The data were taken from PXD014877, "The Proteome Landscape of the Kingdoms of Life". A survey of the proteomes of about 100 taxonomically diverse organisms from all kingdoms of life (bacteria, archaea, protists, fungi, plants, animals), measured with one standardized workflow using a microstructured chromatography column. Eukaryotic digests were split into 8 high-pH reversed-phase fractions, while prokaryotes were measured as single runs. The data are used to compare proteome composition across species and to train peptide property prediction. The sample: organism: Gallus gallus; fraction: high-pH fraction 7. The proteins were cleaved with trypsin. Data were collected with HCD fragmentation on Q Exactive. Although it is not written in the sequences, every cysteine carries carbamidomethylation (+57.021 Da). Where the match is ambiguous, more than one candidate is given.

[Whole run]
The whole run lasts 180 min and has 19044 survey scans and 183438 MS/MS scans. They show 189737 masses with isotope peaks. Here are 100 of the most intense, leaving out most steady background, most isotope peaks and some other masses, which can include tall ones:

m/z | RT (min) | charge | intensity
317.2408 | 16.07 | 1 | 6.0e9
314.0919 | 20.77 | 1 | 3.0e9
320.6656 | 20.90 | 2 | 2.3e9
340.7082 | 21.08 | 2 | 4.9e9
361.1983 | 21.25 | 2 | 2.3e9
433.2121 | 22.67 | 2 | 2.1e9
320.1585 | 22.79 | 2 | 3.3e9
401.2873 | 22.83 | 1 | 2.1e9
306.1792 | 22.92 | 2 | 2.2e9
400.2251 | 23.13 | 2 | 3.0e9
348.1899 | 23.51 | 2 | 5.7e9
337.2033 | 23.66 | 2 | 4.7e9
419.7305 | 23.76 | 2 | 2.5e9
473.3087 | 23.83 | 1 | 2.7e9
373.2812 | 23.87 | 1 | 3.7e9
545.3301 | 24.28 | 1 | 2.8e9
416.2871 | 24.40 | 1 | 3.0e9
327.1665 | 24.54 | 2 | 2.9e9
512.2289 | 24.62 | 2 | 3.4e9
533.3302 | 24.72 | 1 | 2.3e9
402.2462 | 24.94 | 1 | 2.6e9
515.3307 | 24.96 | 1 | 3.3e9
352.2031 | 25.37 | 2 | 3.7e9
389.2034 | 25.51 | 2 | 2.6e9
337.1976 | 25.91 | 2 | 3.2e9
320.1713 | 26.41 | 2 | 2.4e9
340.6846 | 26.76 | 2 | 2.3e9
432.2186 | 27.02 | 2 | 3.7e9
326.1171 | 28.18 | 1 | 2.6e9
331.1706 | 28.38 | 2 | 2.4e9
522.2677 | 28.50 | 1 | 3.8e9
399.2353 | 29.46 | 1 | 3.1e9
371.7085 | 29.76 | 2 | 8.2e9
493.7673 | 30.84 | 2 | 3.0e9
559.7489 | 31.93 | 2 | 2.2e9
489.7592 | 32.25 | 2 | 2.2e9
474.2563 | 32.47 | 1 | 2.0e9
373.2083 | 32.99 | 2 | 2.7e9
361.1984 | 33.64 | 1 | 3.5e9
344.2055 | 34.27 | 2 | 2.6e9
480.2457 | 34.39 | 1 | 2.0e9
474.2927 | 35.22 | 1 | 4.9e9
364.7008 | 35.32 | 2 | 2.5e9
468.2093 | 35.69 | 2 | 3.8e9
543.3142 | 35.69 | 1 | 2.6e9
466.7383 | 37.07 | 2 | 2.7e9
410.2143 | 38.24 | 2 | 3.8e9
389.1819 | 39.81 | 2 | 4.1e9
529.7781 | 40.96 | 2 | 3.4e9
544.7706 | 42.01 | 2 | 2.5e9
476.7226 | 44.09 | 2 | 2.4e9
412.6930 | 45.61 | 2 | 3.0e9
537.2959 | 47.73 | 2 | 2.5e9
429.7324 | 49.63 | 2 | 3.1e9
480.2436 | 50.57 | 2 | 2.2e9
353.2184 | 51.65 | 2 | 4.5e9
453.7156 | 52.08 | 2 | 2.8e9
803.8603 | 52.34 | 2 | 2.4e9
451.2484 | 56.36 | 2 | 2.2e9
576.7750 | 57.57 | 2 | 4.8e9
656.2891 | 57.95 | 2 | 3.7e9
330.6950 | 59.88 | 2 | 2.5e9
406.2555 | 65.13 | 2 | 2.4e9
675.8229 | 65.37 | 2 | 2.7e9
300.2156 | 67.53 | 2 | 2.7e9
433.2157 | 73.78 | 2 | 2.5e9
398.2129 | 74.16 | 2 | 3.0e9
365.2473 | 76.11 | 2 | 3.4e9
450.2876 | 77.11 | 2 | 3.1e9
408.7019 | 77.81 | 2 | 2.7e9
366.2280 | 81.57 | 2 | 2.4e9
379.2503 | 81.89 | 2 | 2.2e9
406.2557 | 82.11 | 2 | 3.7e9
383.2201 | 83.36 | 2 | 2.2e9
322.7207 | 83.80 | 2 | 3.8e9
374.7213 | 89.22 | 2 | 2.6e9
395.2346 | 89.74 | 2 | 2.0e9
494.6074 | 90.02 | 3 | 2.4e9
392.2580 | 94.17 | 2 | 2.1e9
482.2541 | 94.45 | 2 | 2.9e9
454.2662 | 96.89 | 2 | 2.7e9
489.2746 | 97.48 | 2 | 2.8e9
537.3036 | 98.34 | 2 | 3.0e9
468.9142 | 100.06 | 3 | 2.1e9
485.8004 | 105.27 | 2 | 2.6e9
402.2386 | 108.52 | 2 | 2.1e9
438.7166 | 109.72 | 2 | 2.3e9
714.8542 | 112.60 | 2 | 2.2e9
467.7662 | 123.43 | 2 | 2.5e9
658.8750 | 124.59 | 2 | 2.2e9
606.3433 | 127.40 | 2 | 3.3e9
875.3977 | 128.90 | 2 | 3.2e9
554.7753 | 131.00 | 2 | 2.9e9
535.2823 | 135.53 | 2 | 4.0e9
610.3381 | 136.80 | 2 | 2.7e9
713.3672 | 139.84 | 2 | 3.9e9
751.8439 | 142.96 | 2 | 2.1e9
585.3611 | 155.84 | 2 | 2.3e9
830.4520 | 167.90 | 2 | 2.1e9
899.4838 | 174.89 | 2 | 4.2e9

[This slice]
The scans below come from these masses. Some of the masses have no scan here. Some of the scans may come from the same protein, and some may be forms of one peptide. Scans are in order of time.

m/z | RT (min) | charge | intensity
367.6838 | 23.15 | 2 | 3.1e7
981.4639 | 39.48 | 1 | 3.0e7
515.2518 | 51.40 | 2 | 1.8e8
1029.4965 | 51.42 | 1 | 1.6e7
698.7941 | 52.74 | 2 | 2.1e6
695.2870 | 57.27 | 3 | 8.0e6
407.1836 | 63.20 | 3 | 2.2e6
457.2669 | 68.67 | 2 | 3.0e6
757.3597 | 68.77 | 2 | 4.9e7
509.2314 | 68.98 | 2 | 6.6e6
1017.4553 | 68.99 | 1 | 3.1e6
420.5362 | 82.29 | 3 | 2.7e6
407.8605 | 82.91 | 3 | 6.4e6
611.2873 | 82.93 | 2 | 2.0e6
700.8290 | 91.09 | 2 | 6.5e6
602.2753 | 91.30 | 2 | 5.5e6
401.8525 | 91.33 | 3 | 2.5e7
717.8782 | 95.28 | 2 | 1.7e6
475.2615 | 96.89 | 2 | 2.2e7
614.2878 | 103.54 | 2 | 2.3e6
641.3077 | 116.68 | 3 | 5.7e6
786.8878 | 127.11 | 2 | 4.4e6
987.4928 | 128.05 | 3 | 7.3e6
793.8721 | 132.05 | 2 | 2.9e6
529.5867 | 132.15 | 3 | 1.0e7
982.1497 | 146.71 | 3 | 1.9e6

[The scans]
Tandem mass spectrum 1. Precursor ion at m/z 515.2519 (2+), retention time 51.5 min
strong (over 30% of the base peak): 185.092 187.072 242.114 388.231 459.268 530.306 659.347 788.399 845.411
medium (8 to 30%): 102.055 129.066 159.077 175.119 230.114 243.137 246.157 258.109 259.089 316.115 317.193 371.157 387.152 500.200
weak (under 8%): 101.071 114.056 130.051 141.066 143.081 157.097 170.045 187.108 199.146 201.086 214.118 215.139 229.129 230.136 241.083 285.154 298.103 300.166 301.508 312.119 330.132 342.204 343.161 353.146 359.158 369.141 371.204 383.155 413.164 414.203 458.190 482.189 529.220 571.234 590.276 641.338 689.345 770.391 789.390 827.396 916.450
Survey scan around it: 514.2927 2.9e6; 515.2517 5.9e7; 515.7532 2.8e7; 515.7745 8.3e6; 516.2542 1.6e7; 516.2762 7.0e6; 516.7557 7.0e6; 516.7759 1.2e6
Fragment matches: 175.12 y1, 246.16 y2, 317.19 y3, 388.23 y4, 459.27 y5, 230.14 y5(2+), 530.31 y6, 659.35 y7, 845.41 y9, 916.45 y10, 114.06 b1, 185.09 b2, 242.11 b3, 371.16 b4, 500.20 b5, 571.23 b6, 229.13 y2-17, 300.17 y3-17, 371.20 y4-17, 641.34 y7-18, 827.40 y9-18, 414.20 y9-18(2+), 353.15 b4-18, 482.19 b5-18, 157.10 a2, 214.12 a3, 343.16 a4, 101.07 int(AG-28), 129.07 int(AG), 143.08 int(AA), 159.08 int(GE-28), 187.07 int(GE), 201.09 int(EA), 258.11 int(AGE), 285.15 int(AAAA), 298.10 int(GEE-18), 312.12 int(EEA-18), 316.12 int(GEE), 330.13 int(EEA), 387.15 int(AGEE), 102.06 Imm-E
Proposed sequence: (+42.01)-AAGEEAAAAAR
Confidence: firm, 99%
Close rivals: -
Source protein: Active breakpoint cluster region-related protein (ABR, A0A8V1AEW3)

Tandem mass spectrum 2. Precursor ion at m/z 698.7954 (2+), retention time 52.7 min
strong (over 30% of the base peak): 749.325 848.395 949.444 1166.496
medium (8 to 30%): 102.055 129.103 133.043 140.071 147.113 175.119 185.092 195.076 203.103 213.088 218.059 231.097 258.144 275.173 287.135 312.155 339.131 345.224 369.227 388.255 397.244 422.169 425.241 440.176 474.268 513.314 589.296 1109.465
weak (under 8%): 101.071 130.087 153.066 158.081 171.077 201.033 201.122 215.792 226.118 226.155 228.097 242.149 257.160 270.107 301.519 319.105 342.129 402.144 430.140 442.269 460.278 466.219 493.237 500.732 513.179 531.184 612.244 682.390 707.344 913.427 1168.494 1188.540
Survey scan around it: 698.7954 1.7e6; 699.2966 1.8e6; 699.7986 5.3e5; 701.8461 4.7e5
Fragment matches: 175.12 y1, 345.22 y3, 474.27 y4, 589.30 y5, 749.33 y6, 848.40 y7, 949.44 y8, 1109.47 y9, 1166.50 y10, 231.10 b2, 466.22 y8-18(2+), 213.09 b2-18, 270.11 b3-18, 430.14 b4-18, 531.18 b5-18, 102.06 a1, 203.10 a2, 201.12 int(TV), 218.06 int(GC), 133.04 Imm-C(cam)
Proposed sequence: ETGCTVCDEGLR
Confidence: firm, 99%
Close rivals: -
Source protein: Procollagen-lysine,2-oxoglutarate 5-dioxygenase 1 (PLOD1, P24802)

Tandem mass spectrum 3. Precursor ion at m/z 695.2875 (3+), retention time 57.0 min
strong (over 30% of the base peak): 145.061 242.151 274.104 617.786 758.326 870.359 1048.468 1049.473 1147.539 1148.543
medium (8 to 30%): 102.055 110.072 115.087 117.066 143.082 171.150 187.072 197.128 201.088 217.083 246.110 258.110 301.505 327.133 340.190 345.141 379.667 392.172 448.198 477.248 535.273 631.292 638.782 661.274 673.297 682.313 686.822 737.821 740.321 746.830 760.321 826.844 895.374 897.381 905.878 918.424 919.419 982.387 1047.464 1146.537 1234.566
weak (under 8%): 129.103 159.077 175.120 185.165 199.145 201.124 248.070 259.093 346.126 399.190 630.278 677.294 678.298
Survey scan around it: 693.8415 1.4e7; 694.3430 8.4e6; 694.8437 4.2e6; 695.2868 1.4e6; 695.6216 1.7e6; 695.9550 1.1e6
Fragment matches: 175.12 y1, 392.17 y3, 661.27 y6, 758.33 y7, 379.67 y7(2+), 448.20 y8(2+), 1234.57 y11, 617.79 y11(2+), 682.31 y12(2+), 746.83 y13(2+), 826.84 y14(2+), 870.36 y15(2+), 905.88 y16(2+), 145.06 b2, 274.10 b3, 345.14 b4, 740.32 y7-18, 673.30 y12-18(2+), 737.82 y13-18(2+), 327.13 b4-18, 117.07 a2, 246.11 a3, 159.08 int(AS), 187.07 int(GE), 201.09 int(EA), 248.07 int(SC), 258.11 int(GEA), 259.09 int(EE), 340.19 int(EPL), 477.25 int(PLEH), 102.06 Imm-E, 110.07 Imm-H
Proposed sequence: SGEASCEEPLEHPPGDGCR
Confidence: firm, 99%
Close rivals: -
Source protein: F-box and leucine rich repeat protein 17 (A0A8V0Y4J4)

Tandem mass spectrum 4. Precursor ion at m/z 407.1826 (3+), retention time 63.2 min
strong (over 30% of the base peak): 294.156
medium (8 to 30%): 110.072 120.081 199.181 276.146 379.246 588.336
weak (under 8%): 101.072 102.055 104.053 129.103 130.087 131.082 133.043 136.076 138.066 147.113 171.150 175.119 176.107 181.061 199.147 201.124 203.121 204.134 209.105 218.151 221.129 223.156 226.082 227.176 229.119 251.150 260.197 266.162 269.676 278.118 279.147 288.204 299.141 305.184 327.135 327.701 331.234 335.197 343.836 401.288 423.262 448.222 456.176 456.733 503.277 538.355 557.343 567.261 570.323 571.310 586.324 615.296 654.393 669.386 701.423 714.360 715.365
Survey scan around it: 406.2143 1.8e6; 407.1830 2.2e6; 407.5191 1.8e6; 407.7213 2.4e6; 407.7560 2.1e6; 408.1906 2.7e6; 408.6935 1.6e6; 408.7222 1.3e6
Fragment matches: 175.12 y1, 288.20 y2, 401.29 y3, 269.68 y4(2+), 669.39 y5, 335.20 y5(2+), 226.08 b2-18, 102.06 a1, 104.05 Imm-M, 110.07 Imm-H, 133.04 Imm-C(cam)
Proposed sequence: ENCM(+15.99)MHLLR
Confidence: firm, 98%
Close rivals: -
Source protein: Active breakpoint cluster region-related protein (ABR, A0A8V1AEW3)

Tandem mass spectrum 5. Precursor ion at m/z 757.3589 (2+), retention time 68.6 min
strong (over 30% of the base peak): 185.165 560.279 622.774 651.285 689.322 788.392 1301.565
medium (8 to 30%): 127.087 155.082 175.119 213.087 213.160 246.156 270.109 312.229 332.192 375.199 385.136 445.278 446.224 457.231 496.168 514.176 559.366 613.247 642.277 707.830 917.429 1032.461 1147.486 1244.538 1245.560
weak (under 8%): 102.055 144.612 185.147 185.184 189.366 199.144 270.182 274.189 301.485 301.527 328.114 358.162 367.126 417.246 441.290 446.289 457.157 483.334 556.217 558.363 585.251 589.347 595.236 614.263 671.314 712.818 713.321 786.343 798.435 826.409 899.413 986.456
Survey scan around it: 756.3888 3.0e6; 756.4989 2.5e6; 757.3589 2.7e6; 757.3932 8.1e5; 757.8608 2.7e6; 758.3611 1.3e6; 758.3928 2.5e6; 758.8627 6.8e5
Fragment matches: 175.12 y1, 246.16 y2, 375.20 y3, 560.28 y5, 689.32 y6, 788.39 y7, 917.43 y8, 1032.46 y9, 1147.49 y10, 1244.54 y11, 622.77 y11(2+), 1301.57 y12, 651.29 y12(2+), 707.83 y13(2+), 213.16 b2, 270.18 b3, 671.31 y6-18, 614.26 y11-17(2+), 642.28 y12-18(2+), 185.17 a2, 127.09 int(GP-28), 155.08 int(GP), 213.09 int(PD), 270.11 int(GPD), 328.11 int(PDD), 358.16 int(EVE), 385.14 int(GPDD), 457.16 int(PDDE), 102.06 Imm-E
Proposed sequence: VIGPDDEVENAEAR
Confidence: firm, 99%
Close rivals: -
Source protein: Procollagen-lysine,2-oxoglutarate 5-dioxygenase 1 (PLOD1, P24802)

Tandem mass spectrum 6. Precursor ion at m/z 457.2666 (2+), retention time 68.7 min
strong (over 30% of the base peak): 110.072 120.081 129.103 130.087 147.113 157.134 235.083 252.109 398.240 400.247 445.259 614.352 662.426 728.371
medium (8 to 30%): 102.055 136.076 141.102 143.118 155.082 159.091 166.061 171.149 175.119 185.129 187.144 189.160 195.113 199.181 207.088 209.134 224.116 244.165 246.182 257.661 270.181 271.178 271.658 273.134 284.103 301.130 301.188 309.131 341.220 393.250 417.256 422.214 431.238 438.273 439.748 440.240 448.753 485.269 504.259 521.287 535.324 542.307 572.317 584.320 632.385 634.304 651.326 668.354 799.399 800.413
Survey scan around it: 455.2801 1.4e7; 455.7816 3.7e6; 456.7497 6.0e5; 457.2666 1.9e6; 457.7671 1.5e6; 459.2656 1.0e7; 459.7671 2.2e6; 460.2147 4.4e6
Fragment matches: 147.11 y1, 246.18 y2, 393.25 y3, 662.43 y6, 400.25 y7(2+), 252.11 b2, 309.13 b3, 422.21 b4, 521.29 b5, 668.35 b6, 129.10 y1-18, 130.09 y1-17, 235.08 b2-17, 504.26 b5-17, 651.33 b6-17, 224.12 a2, 448.75 parent-17(2+), 270.18 int(GLV), 110.07 Imm-H, 120.08 Imm-F
Proposed sequence: NHGLVFVK
Confidence: firm, 99%
Close rivals: -
Source protein: Kelch-like protein 7 (KLHL7, Q5ZI33)

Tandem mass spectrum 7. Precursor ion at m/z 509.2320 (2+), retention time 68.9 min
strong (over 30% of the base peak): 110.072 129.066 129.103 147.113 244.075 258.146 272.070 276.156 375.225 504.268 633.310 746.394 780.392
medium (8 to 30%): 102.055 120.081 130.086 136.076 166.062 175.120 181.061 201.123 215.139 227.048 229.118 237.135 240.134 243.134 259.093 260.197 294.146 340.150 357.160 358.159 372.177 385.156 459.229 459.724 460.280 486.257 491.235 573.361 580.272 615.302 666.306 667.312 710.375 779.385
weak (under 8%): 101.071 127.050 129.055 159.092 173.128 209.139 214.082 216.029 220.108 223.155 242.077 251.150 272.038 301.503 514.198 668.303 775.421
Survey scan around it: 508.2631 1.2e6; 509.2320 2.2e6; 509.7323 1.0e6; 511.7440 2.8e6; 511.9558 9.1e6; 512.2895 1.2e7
Fragment matches: 147.11 y1, 276.16 y2, 375.23 y3, 504.27 y4, 633.31 y5, 746.39 y6, 272.07 b2, 385.16 b3, 514.20 b4, 129.10 y1-18, 130.09 y1-17, 258.15 y2-18, 486.26 y4-18, 615.30 y5-18, 244.08 a2, 357.16 a3, 201.12 int(EV-28), 215.14 int(IE-28), 229.12 int(EV), 243.13 int(IE), 259.09 int(EE), 340.15 int(EEV-18), 358.16 int(EEV), 372.18 int(IEE), 101.07 Imm-Q, 102.06 Imm-E
Proposed sequence: (-17.03)-QCIEEVEK
Confidence: firm, 99%
Close rivals: -
Source protein: Active breakpoint cluster region-related protein (ABR, A0A8V1AEW3)

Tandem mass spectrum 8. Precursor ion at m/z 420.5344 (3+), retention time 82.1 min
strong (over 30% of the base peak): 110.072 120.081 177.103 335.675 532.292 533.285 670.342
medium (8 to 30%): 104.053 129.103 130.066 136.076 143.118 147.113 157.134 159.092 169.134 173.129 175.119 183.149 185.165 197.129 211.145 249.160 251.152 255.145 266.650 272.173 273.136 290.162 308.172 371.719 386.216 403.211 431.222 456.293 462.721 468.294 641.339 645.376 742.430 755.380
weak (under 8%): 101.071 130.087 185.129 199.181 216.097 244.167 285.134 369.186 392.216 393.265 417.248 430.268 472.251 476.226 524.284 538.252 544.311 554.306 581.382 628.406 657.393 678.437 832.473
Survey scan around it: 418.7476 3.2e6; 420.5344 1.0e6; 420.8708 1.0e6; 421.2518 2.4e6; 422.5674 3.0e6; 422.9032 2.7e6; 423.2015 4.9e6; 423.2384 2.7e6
Fragment matches: 175.12 y1, 417.25 y3, 554.31 y4, 641.34 y5, 755.38 y6, 369.19 y6-18(2+), 462.72 y7-17(2+), 177.10 a2, 110.07 Imm-H, 120.08 Imm-F, 159.09 Imm-W
Proposed sequence: GFNWNSHLER
Confidence: fair, 75%
Close rivals: -
Source protein: C2H2-type domain-containing protein (LOC100857850, A0A8V0X523), if the peptide is right

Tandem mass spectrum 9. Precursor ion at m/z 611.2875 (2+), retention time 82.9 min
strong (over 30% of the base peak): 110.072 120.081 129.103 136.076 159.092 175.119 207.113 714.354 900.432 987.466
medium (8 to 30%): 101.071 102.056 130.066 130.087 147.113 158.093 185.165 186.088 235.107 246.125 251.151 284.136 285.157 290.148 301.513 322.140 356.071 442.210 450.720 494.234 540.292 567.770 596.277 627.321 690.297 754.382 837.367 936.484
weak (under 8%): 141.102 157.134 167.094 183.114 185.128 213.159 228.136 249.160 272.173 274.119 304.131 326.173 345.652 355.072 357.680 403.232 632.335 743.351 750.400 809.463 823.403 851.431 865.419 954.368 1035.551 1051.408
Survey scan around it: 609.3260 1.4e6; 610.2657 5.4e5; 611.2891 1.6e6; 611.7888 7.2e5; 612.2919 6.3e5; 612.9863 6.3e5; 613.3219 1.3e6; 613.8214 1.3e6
Fragment matches: 175.12 y1, 290.15 y2, 403.23 y3, 540.29 y4, 627.32 y5, 714.35 y6, 357.68 y6(2+), 900.43 y7, 450.72 y7(2+), 987.47 y8, 494.23 y8(2+), 567.77 y9(2+), 235.11 b2, 322.14 b3, 158.09 y1-17, 442.21 y7-17(2+), 304.13 b3-18, 207.11 a2, 246.13 int(SW-28), 251.15 int(HL), 274.12 int(SW), 110.07 Imm-H, 120.08 Imm-F, 159.09 Imm-W
Proposed sequence: SFSWSSHLDR
Confidence: firm, 99%
Close rivals: -
Source protein: C2H2-type domain-containing protein (LOC100857850, A0A8V0X523)

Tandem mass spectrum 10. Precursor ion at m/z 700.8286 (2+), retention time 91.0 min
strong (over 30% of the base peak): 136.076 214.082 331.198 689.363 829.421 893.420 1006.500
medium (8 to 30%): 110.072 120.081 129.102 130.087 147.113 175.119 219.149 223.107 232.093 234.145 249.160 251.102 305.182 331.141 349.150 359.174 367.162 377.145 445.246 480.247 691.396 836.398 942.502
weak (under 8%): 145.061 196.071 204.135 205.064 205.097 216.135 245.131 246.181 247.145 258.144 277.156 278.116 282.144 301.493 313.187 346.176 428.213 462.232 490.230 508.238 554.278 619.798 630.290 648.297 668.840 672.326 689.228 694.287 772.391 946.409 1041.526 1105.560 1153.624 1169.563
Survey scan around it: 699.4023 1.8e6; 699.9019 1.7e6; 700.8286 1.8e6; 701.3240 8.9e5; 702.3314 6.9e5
Fragment matches: 147.11 y1, 234.15 y2, 331.20 y3, 445.25 y4, 689.36 y6, 836.40 y7, 893.42 y8, 1006.50 y9, 1169.56 y10, 672.33 y12(2+), 145.06 b2, 232.09 b3, 508.24 b5, 129.10 y1-18, 130.09 y1-17, 216.14 y2-18, 313.19 y3-18, 428.21 y4-17, 829.42 y8-64, 942.50 y9-64, 619.80 y11-18(2+), 214.08 b3-18, 377.15 b4-18, 490.23 b5-18, 648.30 b7-64, 694.29 b7-18, 480.25 a5, 205.06 int(GM(+15.99)), 223.11 int(SY-28), 249.16 int(YL-28), 251.10 int(SY), 277.16 int(YL), 359.17 int(PFN), 120.08 Imm-F, 136.08 Imm-Y
Proposed sequence: GSSYLGM(+15.99)PFNPSK
Confidence: firm, 99%
Close rivals: -
Source protein: Geranylgeranyl transferase type-1 subunit beta (PGGT1B, F1NE58)

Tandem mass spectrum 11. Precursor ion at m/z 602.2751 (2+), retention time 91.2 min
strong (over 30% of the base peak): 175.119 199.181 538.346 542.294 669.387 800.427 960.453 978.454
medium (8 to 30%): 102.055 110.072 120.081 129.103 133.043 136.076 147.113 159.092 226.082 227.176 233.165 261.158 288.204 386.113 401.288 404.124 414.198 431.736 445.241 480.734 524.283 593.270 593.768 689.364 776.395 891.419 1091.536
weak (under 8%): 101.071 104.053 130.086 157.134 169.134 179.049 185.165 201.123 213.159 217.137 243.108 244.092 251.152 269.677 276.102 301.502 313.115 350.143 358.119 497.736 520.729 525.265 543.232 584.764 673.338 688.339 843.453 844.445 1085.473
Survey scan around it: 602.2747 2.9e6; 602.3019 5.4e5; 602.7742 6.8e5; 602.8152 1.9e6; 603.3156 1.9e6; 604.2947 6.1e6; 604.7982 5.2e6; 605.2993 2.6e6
Against scan 4, the neutral mass is about 15.99 Da lighter. The peaks in common include that scan's y1, y2, y3, y4(2+) and y5.
Fragment matches: 175.12 y1, 288.20 y2, 401.29 y3, 538.35 y4, 269.68 y4(2+), 669.39 y5, 800.43 y6, 960.45 y7, 480.73 y7(2+), 244.09 b2, 404.12 b3, 226.08 b2-18, 386.11 b3-18, 102.06 a1, 593.27 parent-18(2+), 593.77 parent-17(2+), 104.05 Imm-M, 110.07 Imm-H, 133.04 Imm-C(cam)
Proposed sequence: ENCMMHLLR
Confidence: firm, 99%
Close rivals: -
Source protein: Active breakpoint cluster region-related protein (ABR, A0A8V1AEW3)
Probably mixed in: LLSDSFPPSNK, 2+, precursor 602.81. Ions: 147.11 y1, 227.18 b2, 261.16 y2, 445.24 y4, 542.29 y5, 689.36 y6, 776.40 y7, 891.42 y8, 978.45 y9, 1091.54 y10

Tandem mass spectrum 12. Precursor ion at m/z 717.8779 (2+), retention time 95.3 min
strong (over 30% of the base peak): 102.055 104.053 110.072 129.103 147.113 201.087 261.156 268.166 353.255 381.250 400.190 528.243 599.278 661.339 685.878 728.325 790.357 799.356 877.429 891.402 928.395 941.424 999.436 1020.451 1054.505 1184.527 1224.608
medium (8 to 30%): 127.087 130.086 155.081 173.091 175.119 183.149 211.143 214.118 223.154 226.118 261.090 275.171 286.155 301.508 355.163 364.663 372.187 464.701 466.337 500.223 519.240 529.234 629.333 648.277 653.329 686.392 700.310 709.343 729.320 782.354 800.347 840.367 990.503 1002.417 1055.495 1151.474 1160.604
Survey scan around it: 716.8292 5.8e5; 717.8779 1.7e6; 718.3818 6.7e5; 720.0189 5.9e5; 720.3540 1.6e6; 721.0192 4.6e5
Fragment matches: 147.11 y1, 275.17 y3, 840.37 y8, 941.42 y9, 1054.51 y10, 1224.61 y12, 661.34 y13(2+), 211.14 b2, 268.17 b3, 381.25 b4, 1160.60 b11, 129.10 y1-18, 130.09 y1-17, 877.43 y9-64, 990.50 y10-64, 519.24 y10-17(2+), 629.33 y13-64(2+), 183.15 a2, 353.26 a4, 685.88 parent-64(2+), 102.06 Imm-E, 104.05 Imm-M
Proposed sequence: LPGLITSM(+15.99)ETTGAK
Confidence: firm, 99%
Close rivals: -
Source protein: Exocyst complex component 7 (EXOC7, A0A1D5PP34)

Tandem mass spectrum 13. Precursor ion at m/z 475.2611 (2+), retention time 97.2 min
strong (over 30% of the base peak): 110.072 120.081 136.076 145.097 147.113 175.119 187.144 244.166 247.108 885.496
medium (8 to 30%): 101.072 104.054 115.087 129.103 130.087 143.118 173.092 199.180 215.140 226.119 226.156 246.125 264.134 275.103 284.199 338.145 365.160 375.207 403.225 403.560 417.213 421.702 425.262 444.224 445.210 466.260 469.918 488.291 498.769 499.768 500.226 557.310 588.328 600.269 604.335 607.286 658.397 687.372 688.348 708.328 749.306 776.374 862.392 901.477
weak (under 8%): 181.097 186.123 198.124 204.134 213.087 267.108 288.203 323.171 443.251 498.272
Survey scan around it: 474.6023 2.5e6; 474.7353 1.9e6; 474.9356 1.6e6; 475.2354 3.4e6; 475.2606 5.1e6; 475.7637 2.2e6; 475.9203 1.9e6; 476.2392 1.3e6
Fragment matches: no assignments
Proposed sequence: not identified

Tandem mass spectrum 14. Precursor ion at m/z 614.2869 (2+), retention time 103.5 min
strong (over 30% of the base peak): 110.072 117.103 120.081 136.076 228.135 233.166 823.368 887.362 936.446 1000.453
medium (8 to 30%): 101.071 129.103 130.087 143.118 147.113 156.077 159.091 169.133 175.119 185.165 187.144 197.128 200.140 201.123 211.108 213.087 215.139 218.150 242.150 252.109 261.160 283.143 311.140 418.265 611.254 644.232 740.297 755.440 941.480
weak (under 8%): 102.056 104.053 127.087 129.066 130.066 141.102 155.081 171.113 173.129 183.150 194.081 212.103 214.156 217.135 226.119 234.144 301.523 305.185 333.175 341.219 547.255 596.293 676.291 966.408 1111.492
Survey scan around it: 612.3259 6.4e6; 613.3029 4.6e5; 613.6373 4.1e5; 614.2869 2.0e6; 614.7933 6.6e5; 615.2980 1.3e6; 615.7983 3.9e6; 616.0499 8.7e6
Fragment matches: 147.11 y1, 218.15 y2, 333.18 y3, 611.25 y5, 740.30 y6, 887.36 y7, 1000.45 y8, 228.14 b2, 341.22 b3, 129.10 y1-18, 130.09 y1-17, 201.12 y2-17, 547.26 y5-64, 823.37 y7-64, 936.45 y8-64, 1111.49 y9-17, 211.11 b2-17, 200.14 a2, 101.07 Imm-Q, 102.06 Imm-E, 104.05 Imm-M, 120.08 Imm-F
Proposed sequence: VQIFEM(+15.99)MDAK
Confidence: tentative, 50%
Close rivals: VQIFEMM(+15.99)DAK (tentative, 40%)
The doubt is over which residue is modified.
Source protein: NEK6-subfamily protein kinase (NEK6, A0A8V1AM83)

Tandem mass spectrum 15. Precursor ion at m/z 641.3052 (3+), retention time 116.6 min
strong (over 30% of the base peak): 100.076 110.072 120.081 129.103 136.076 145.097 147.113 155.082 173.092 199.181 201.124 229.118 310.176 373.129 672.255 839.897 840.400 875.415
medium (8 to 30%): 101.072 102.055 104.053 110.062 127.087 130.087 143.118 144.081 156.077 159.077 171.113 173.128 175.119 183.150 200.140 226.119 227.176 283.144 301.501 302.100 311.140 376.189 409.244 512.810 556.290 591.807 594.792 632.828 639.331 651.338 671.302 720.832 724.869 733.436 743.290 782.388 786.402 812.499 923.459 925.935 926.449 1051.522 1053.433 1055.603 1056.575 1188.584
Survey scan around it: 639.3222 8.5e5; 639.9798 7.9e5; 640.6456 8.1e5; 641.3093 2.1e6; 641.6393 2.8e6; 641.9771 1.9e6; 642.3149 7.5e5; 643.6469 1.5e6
Fragment matches: 147.11 y1, 310.18 y2, 409.24 y3, 639.33 y5, 786.40 y6, 923.46 y7, 1051.52 y8, 1188.58 y9, 594.79 y9(2+), 651.34 y10(2+), 724.87 y11(2+), 782.39 y12(2+), 839.90 y13(2+), 875.42 y14(2+), 925.94 y15(2+), 173.09 b2, 129.10 y1-18, 130.09 y1-17, 155.08 b2-18, 226.12 b3-18, 145.10 a2, 201.12 int(EV-28), 229.12 int(EV), 302.10 int(ADD), 376.19 int(DFI), 101.07 Imm-Q, 102.06 Imm-E, 110.07 Imm-H, 120.08 Imm-F, 136.08 Imm-Y, 840.40 y13(2+) iso1
Proposed sequence: ATADDFIHQHFTEVYK
Confidence: firm, 99%
Close rivals: -
Source protein: Kelch-like protein 7 (KLHL7, Q5ZI33)

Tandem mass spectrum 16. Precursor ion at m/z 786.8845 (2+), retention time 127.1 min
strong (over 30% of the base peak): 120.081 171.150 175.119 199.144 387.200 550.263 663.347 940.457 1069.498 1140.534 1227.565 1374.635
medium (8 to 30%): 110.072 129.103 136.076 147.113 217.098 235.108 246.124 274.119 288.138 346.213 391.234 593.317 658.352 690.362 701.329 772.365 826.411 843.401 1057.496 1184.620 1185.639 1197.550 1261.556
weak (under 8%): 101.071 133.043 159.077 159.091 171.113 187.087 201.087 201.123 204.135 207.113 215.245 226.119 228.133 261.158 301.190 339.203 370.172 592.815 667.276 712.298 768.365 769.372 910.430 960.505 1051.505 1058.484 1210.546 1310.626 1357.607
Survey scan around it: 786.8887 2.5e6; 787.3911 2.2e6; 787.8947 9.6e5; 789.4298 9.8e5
Fragment matches: 175.12 y1, 387.20 y3, 550.26 y4, 663.35 y5, 826.41 y6, 940.46 y7, 1069.50 y8, 1140.53 y9, 1227.57 y10, 1374.64 y11, 199.14 b2, 346.21 b3, 910.43 b8, 370.17 y3-17, 1210.55 y10-17, 1357.61 y11-17, 171.15 a2, 159.08 int(SA), 201.09 int(AE), 207.11 int(FS-28), 217.10 int(FS-18), 235.11 int(FS), 120.08 Imm-F, 136.08 Imm-Y
Proposed sequence: VVFSAENYIYPDR
Confidence: firm, 99%
Close rivals: -
Source protein: Procollagen-lysine,2-oxoglutarate 5-dioxygenase 1 (PLOD1, P24802)

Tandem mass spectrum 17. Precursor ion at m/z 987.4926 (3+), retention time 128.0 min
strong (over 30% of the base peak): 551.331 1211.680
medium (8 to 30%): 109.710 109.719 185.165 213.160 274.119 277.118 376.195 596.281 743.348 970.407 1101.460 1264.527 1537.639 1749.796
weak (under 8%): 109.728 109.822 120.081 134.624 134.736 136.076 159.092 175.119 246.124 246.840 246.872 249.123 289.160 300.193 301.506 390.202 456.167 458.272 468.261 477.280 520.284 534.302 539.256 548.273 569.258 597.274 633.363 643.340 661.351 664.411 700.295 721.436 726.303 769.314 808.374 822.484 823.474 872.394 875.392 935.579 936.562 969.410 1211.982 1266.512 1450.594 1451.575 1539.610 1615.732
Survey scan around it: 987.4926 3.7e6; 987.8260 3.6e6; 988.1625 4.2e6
Fragment matches: no assignments
Proposed sequence: none found

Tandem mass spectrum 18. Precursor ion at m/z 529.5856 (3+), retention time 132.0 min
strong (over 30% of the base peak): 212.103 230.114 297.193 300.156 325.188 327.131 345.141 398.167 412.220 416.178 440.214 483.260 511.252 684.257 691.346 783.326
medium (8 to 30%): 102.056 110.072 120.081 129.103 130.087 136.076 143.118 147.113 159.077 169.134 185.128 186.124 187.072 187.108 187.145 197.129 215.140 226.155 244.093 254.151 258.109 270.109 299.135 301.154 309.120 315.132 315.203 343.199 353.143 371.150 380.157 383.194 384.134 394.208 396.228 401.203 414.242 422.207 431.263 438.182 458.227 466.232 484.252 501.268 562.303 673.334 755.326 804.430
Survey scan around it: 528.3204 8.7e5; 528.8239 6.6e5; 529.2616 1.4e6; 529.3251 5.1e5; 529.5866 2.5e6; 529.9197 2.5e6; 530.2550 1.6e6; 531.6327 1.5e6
Fragment matches: 147.11 y1, 431.26 y4, 562.30 y5, 691.35 y6, 804.43 y7, 684.26 b5, 783.33 b6, 129.10 y1-18, 130.09 y1-17, 673.33 y6-18, 394.21 y7-17(2+), 755.33 a6, 102.06 Imm-E, 110.07 Imm-H
Proposed sequence: NWHMDVIEMNGIK
Confidence: firm, 99%
Close rivals: -
Source protein: Active breakpoint cluster region-related protein (ABR, A0A8V1AEW3)

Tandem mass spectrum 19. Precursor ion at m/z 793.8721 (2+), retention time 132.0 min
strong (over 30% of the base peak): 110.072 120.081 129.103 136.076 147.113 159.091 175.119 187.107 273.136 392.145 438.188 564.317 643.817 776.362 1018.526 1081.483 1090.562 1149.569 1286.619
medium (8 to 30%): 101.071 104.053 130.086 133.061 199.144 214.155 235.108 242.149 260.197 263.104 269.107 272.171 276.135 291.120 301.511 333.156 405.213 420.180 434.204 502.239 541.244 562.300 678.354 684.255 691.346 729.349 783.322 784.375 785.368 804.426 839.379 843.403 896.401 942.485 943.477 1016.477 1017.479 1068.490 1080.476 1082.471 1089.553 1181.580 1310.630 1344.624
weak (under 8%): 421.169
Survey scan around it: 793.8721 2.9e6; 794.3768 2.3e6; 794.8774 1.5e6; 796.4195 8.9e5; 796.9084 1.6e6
Same neutral mass as scan 18, at another charge and at about the same time. Shared peaks include that scan's b5, b6, y1, y5, y6 and y7.
Fragment matches: 147.11 y1, 260.20 y2, 562.30 y5, 691.35 y6, 804.43 y7, 1018.53 y9, 1149.57 y10, 1286.62 y11, 643.82 y11(2+), 438.19 b3, 684.26 b5, 783.32 b6, 896.40 b7, 129.10 y1-18, 130.09 y1-17, 420.18 b3-18, 273.14 a2, 785.37 parent-17(2+), 269.11 int(HM), 104.05 Imm-M, 110.07 Imm-H, 159.09 Imm-W
Proposed sequence: NWHMDVIEMNGIK
Confidence: good, 90%
Close rivals: -
Source protein: Active breakpoint cluster region-related protein (ABR, A0A8V1AEW3)

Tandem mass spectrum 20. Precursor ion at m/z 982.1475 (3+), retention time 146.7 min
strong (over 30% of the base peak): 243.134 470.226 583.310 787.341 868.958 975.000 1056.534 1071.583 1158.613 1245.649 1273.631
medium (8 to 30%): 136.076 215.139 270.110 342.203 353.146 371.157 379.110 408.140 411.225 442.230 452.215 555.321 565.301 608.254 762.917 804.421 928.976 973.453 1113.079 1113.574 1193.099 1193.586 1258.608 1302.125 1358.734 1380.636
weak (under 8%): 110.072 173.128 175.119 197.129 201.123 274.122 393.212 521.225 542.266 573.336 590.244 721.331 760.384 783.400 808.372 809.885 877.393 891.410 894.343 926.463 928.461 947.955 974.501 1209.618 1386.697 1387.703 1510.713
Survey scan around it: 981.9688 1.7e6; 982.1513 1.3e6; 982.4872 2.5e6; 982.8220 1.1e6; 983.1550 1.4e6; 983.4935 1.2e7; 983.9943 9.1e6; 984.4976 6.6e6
Fragment matches: 762.92 y13(2+), 868.96 y15(2+), 975.00 y17(2+), 1056.53 y18(2+), 1113.08 y19(2+), 1193.10 y20(2+), 1258.61 y21(2+), 1302.13 y22(2+), 243.13 b2, 342.20 b3, 201.12 y2-17, 411.23 b4-18, 542.27 b5-18, 215.14 a2, 379.11 int(SMC), 110.07 Imm-H, 136.08 Imm-Y, 1113.57 y19(2+) iso1
Proposed sequence: ELVSMCIYPDPDQRPDIGYVHQIAK
Confidence: good, 90%
Close rivals: -
Source protein: NEK6-subfamily protein kinase (NEK6, A0A8V1AM83)

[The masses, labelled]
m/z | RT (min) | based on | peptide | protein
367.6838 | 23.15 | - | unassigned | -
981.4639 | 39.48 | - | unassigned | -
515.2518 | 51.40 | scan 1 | (+42.01)-AAGEEAAAAAR | ABR
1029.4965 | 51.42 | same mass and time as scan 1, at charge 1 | (+42.01)-AAGEEAAAAAR | ABR
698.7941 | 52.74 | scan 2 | ETGCTVCDEGLR | PLOD1
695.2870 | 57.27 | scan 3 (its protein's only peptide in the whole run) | SGEASCEEPLEHPPGDGCR | F-box and leucine rich repeat protein 17 (A0A8V0Y4J4) (rests on one peptide)
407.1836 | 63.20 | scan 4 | ENCM(+15.99)MHLLR | ABR
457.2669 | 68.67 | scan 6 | NHGLVFVK | KLHL7
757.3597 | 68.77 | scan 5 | VIGPDDEVENAEAR | PLOD1
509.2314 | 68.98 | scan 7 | (-17.03)-QCIEEVEK | ABR
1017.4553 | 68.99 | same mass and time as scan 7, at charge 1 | (-17.03)-QCIEEVEK | ABR
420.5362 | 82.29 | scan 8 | GFNWNSHLER (uncertain) | C2H2-type domain-containing protein (A0A8V0X523), if the peptide is right
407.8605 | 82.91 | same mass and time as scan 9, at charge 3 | SFSWSSHLDR | C2H2-type domain-containing protein (A0A8V0X523)
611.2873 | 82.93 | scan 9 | SFSWSSHLDR | C2H2-type domain-containing protein (A0A8V0X523)
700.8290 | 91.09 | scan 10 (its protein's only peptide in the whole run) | GSSYLGM(+15.99)PFNPSK | PGGT1B (rests on one peptide)
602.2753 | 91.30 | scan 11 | ENCMMHLLR | ABR
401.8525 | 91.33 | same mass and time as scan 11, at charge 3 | ENCMMHLLR | ABR
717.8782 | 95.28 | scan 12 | LPGLITSM(+15.99)ETTGAK | EXOC7
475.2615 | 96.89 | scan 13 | unassigned | -
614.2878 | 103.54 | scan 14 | VQIFEM(+15.99)MDAK (site uncertain) | NEK6
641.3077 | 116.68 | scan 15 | ATADDFIHQHFTEVYK | KLHL7
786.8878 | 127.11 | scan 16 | VVFSAENYIYPDR | PLOD1
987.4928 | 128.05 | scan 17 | unassigned | -
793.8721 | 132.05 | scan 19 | NWHMDVIEMNGIK | ABR
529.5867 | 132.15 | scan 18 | NWHMDVIEMNGIK | ABR
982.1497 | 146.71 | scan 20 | ELVSMCIYPDPDQRPDIGYVHQIAK | NEK6

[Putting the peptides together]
- Scans 1, 4, 7, 11, 18 and 19: 4 peptides of Active breakpoint cluster region-related protein (ABR, A0A8V1AEW3). These scans cover residues 2-12, 701-713, 760-767 and 848-856 of its 953 residues.
- Scans 2, 5 and 16: 3 peptides of Procollagen-lysine,2-oxoglutarate 5-dioxygenase 1 (PLOD1, P24802). These scans cover residues 127-139, 267-278 and 352-365 of its 730 residues.
- Scans 6 and 15: 2 peptides of Kelch-like protein 7 (KLHL7, Q5ZI33). These scans cover residues 163-178 and 473-480 of its 586 residues.
- Scans 14 and 20: 2 peptides of NEK6-subfamily protein kinase (NEK6, A0A8V1AM83). These scans cover residues 122-131 and 326-350 of its 359 residues.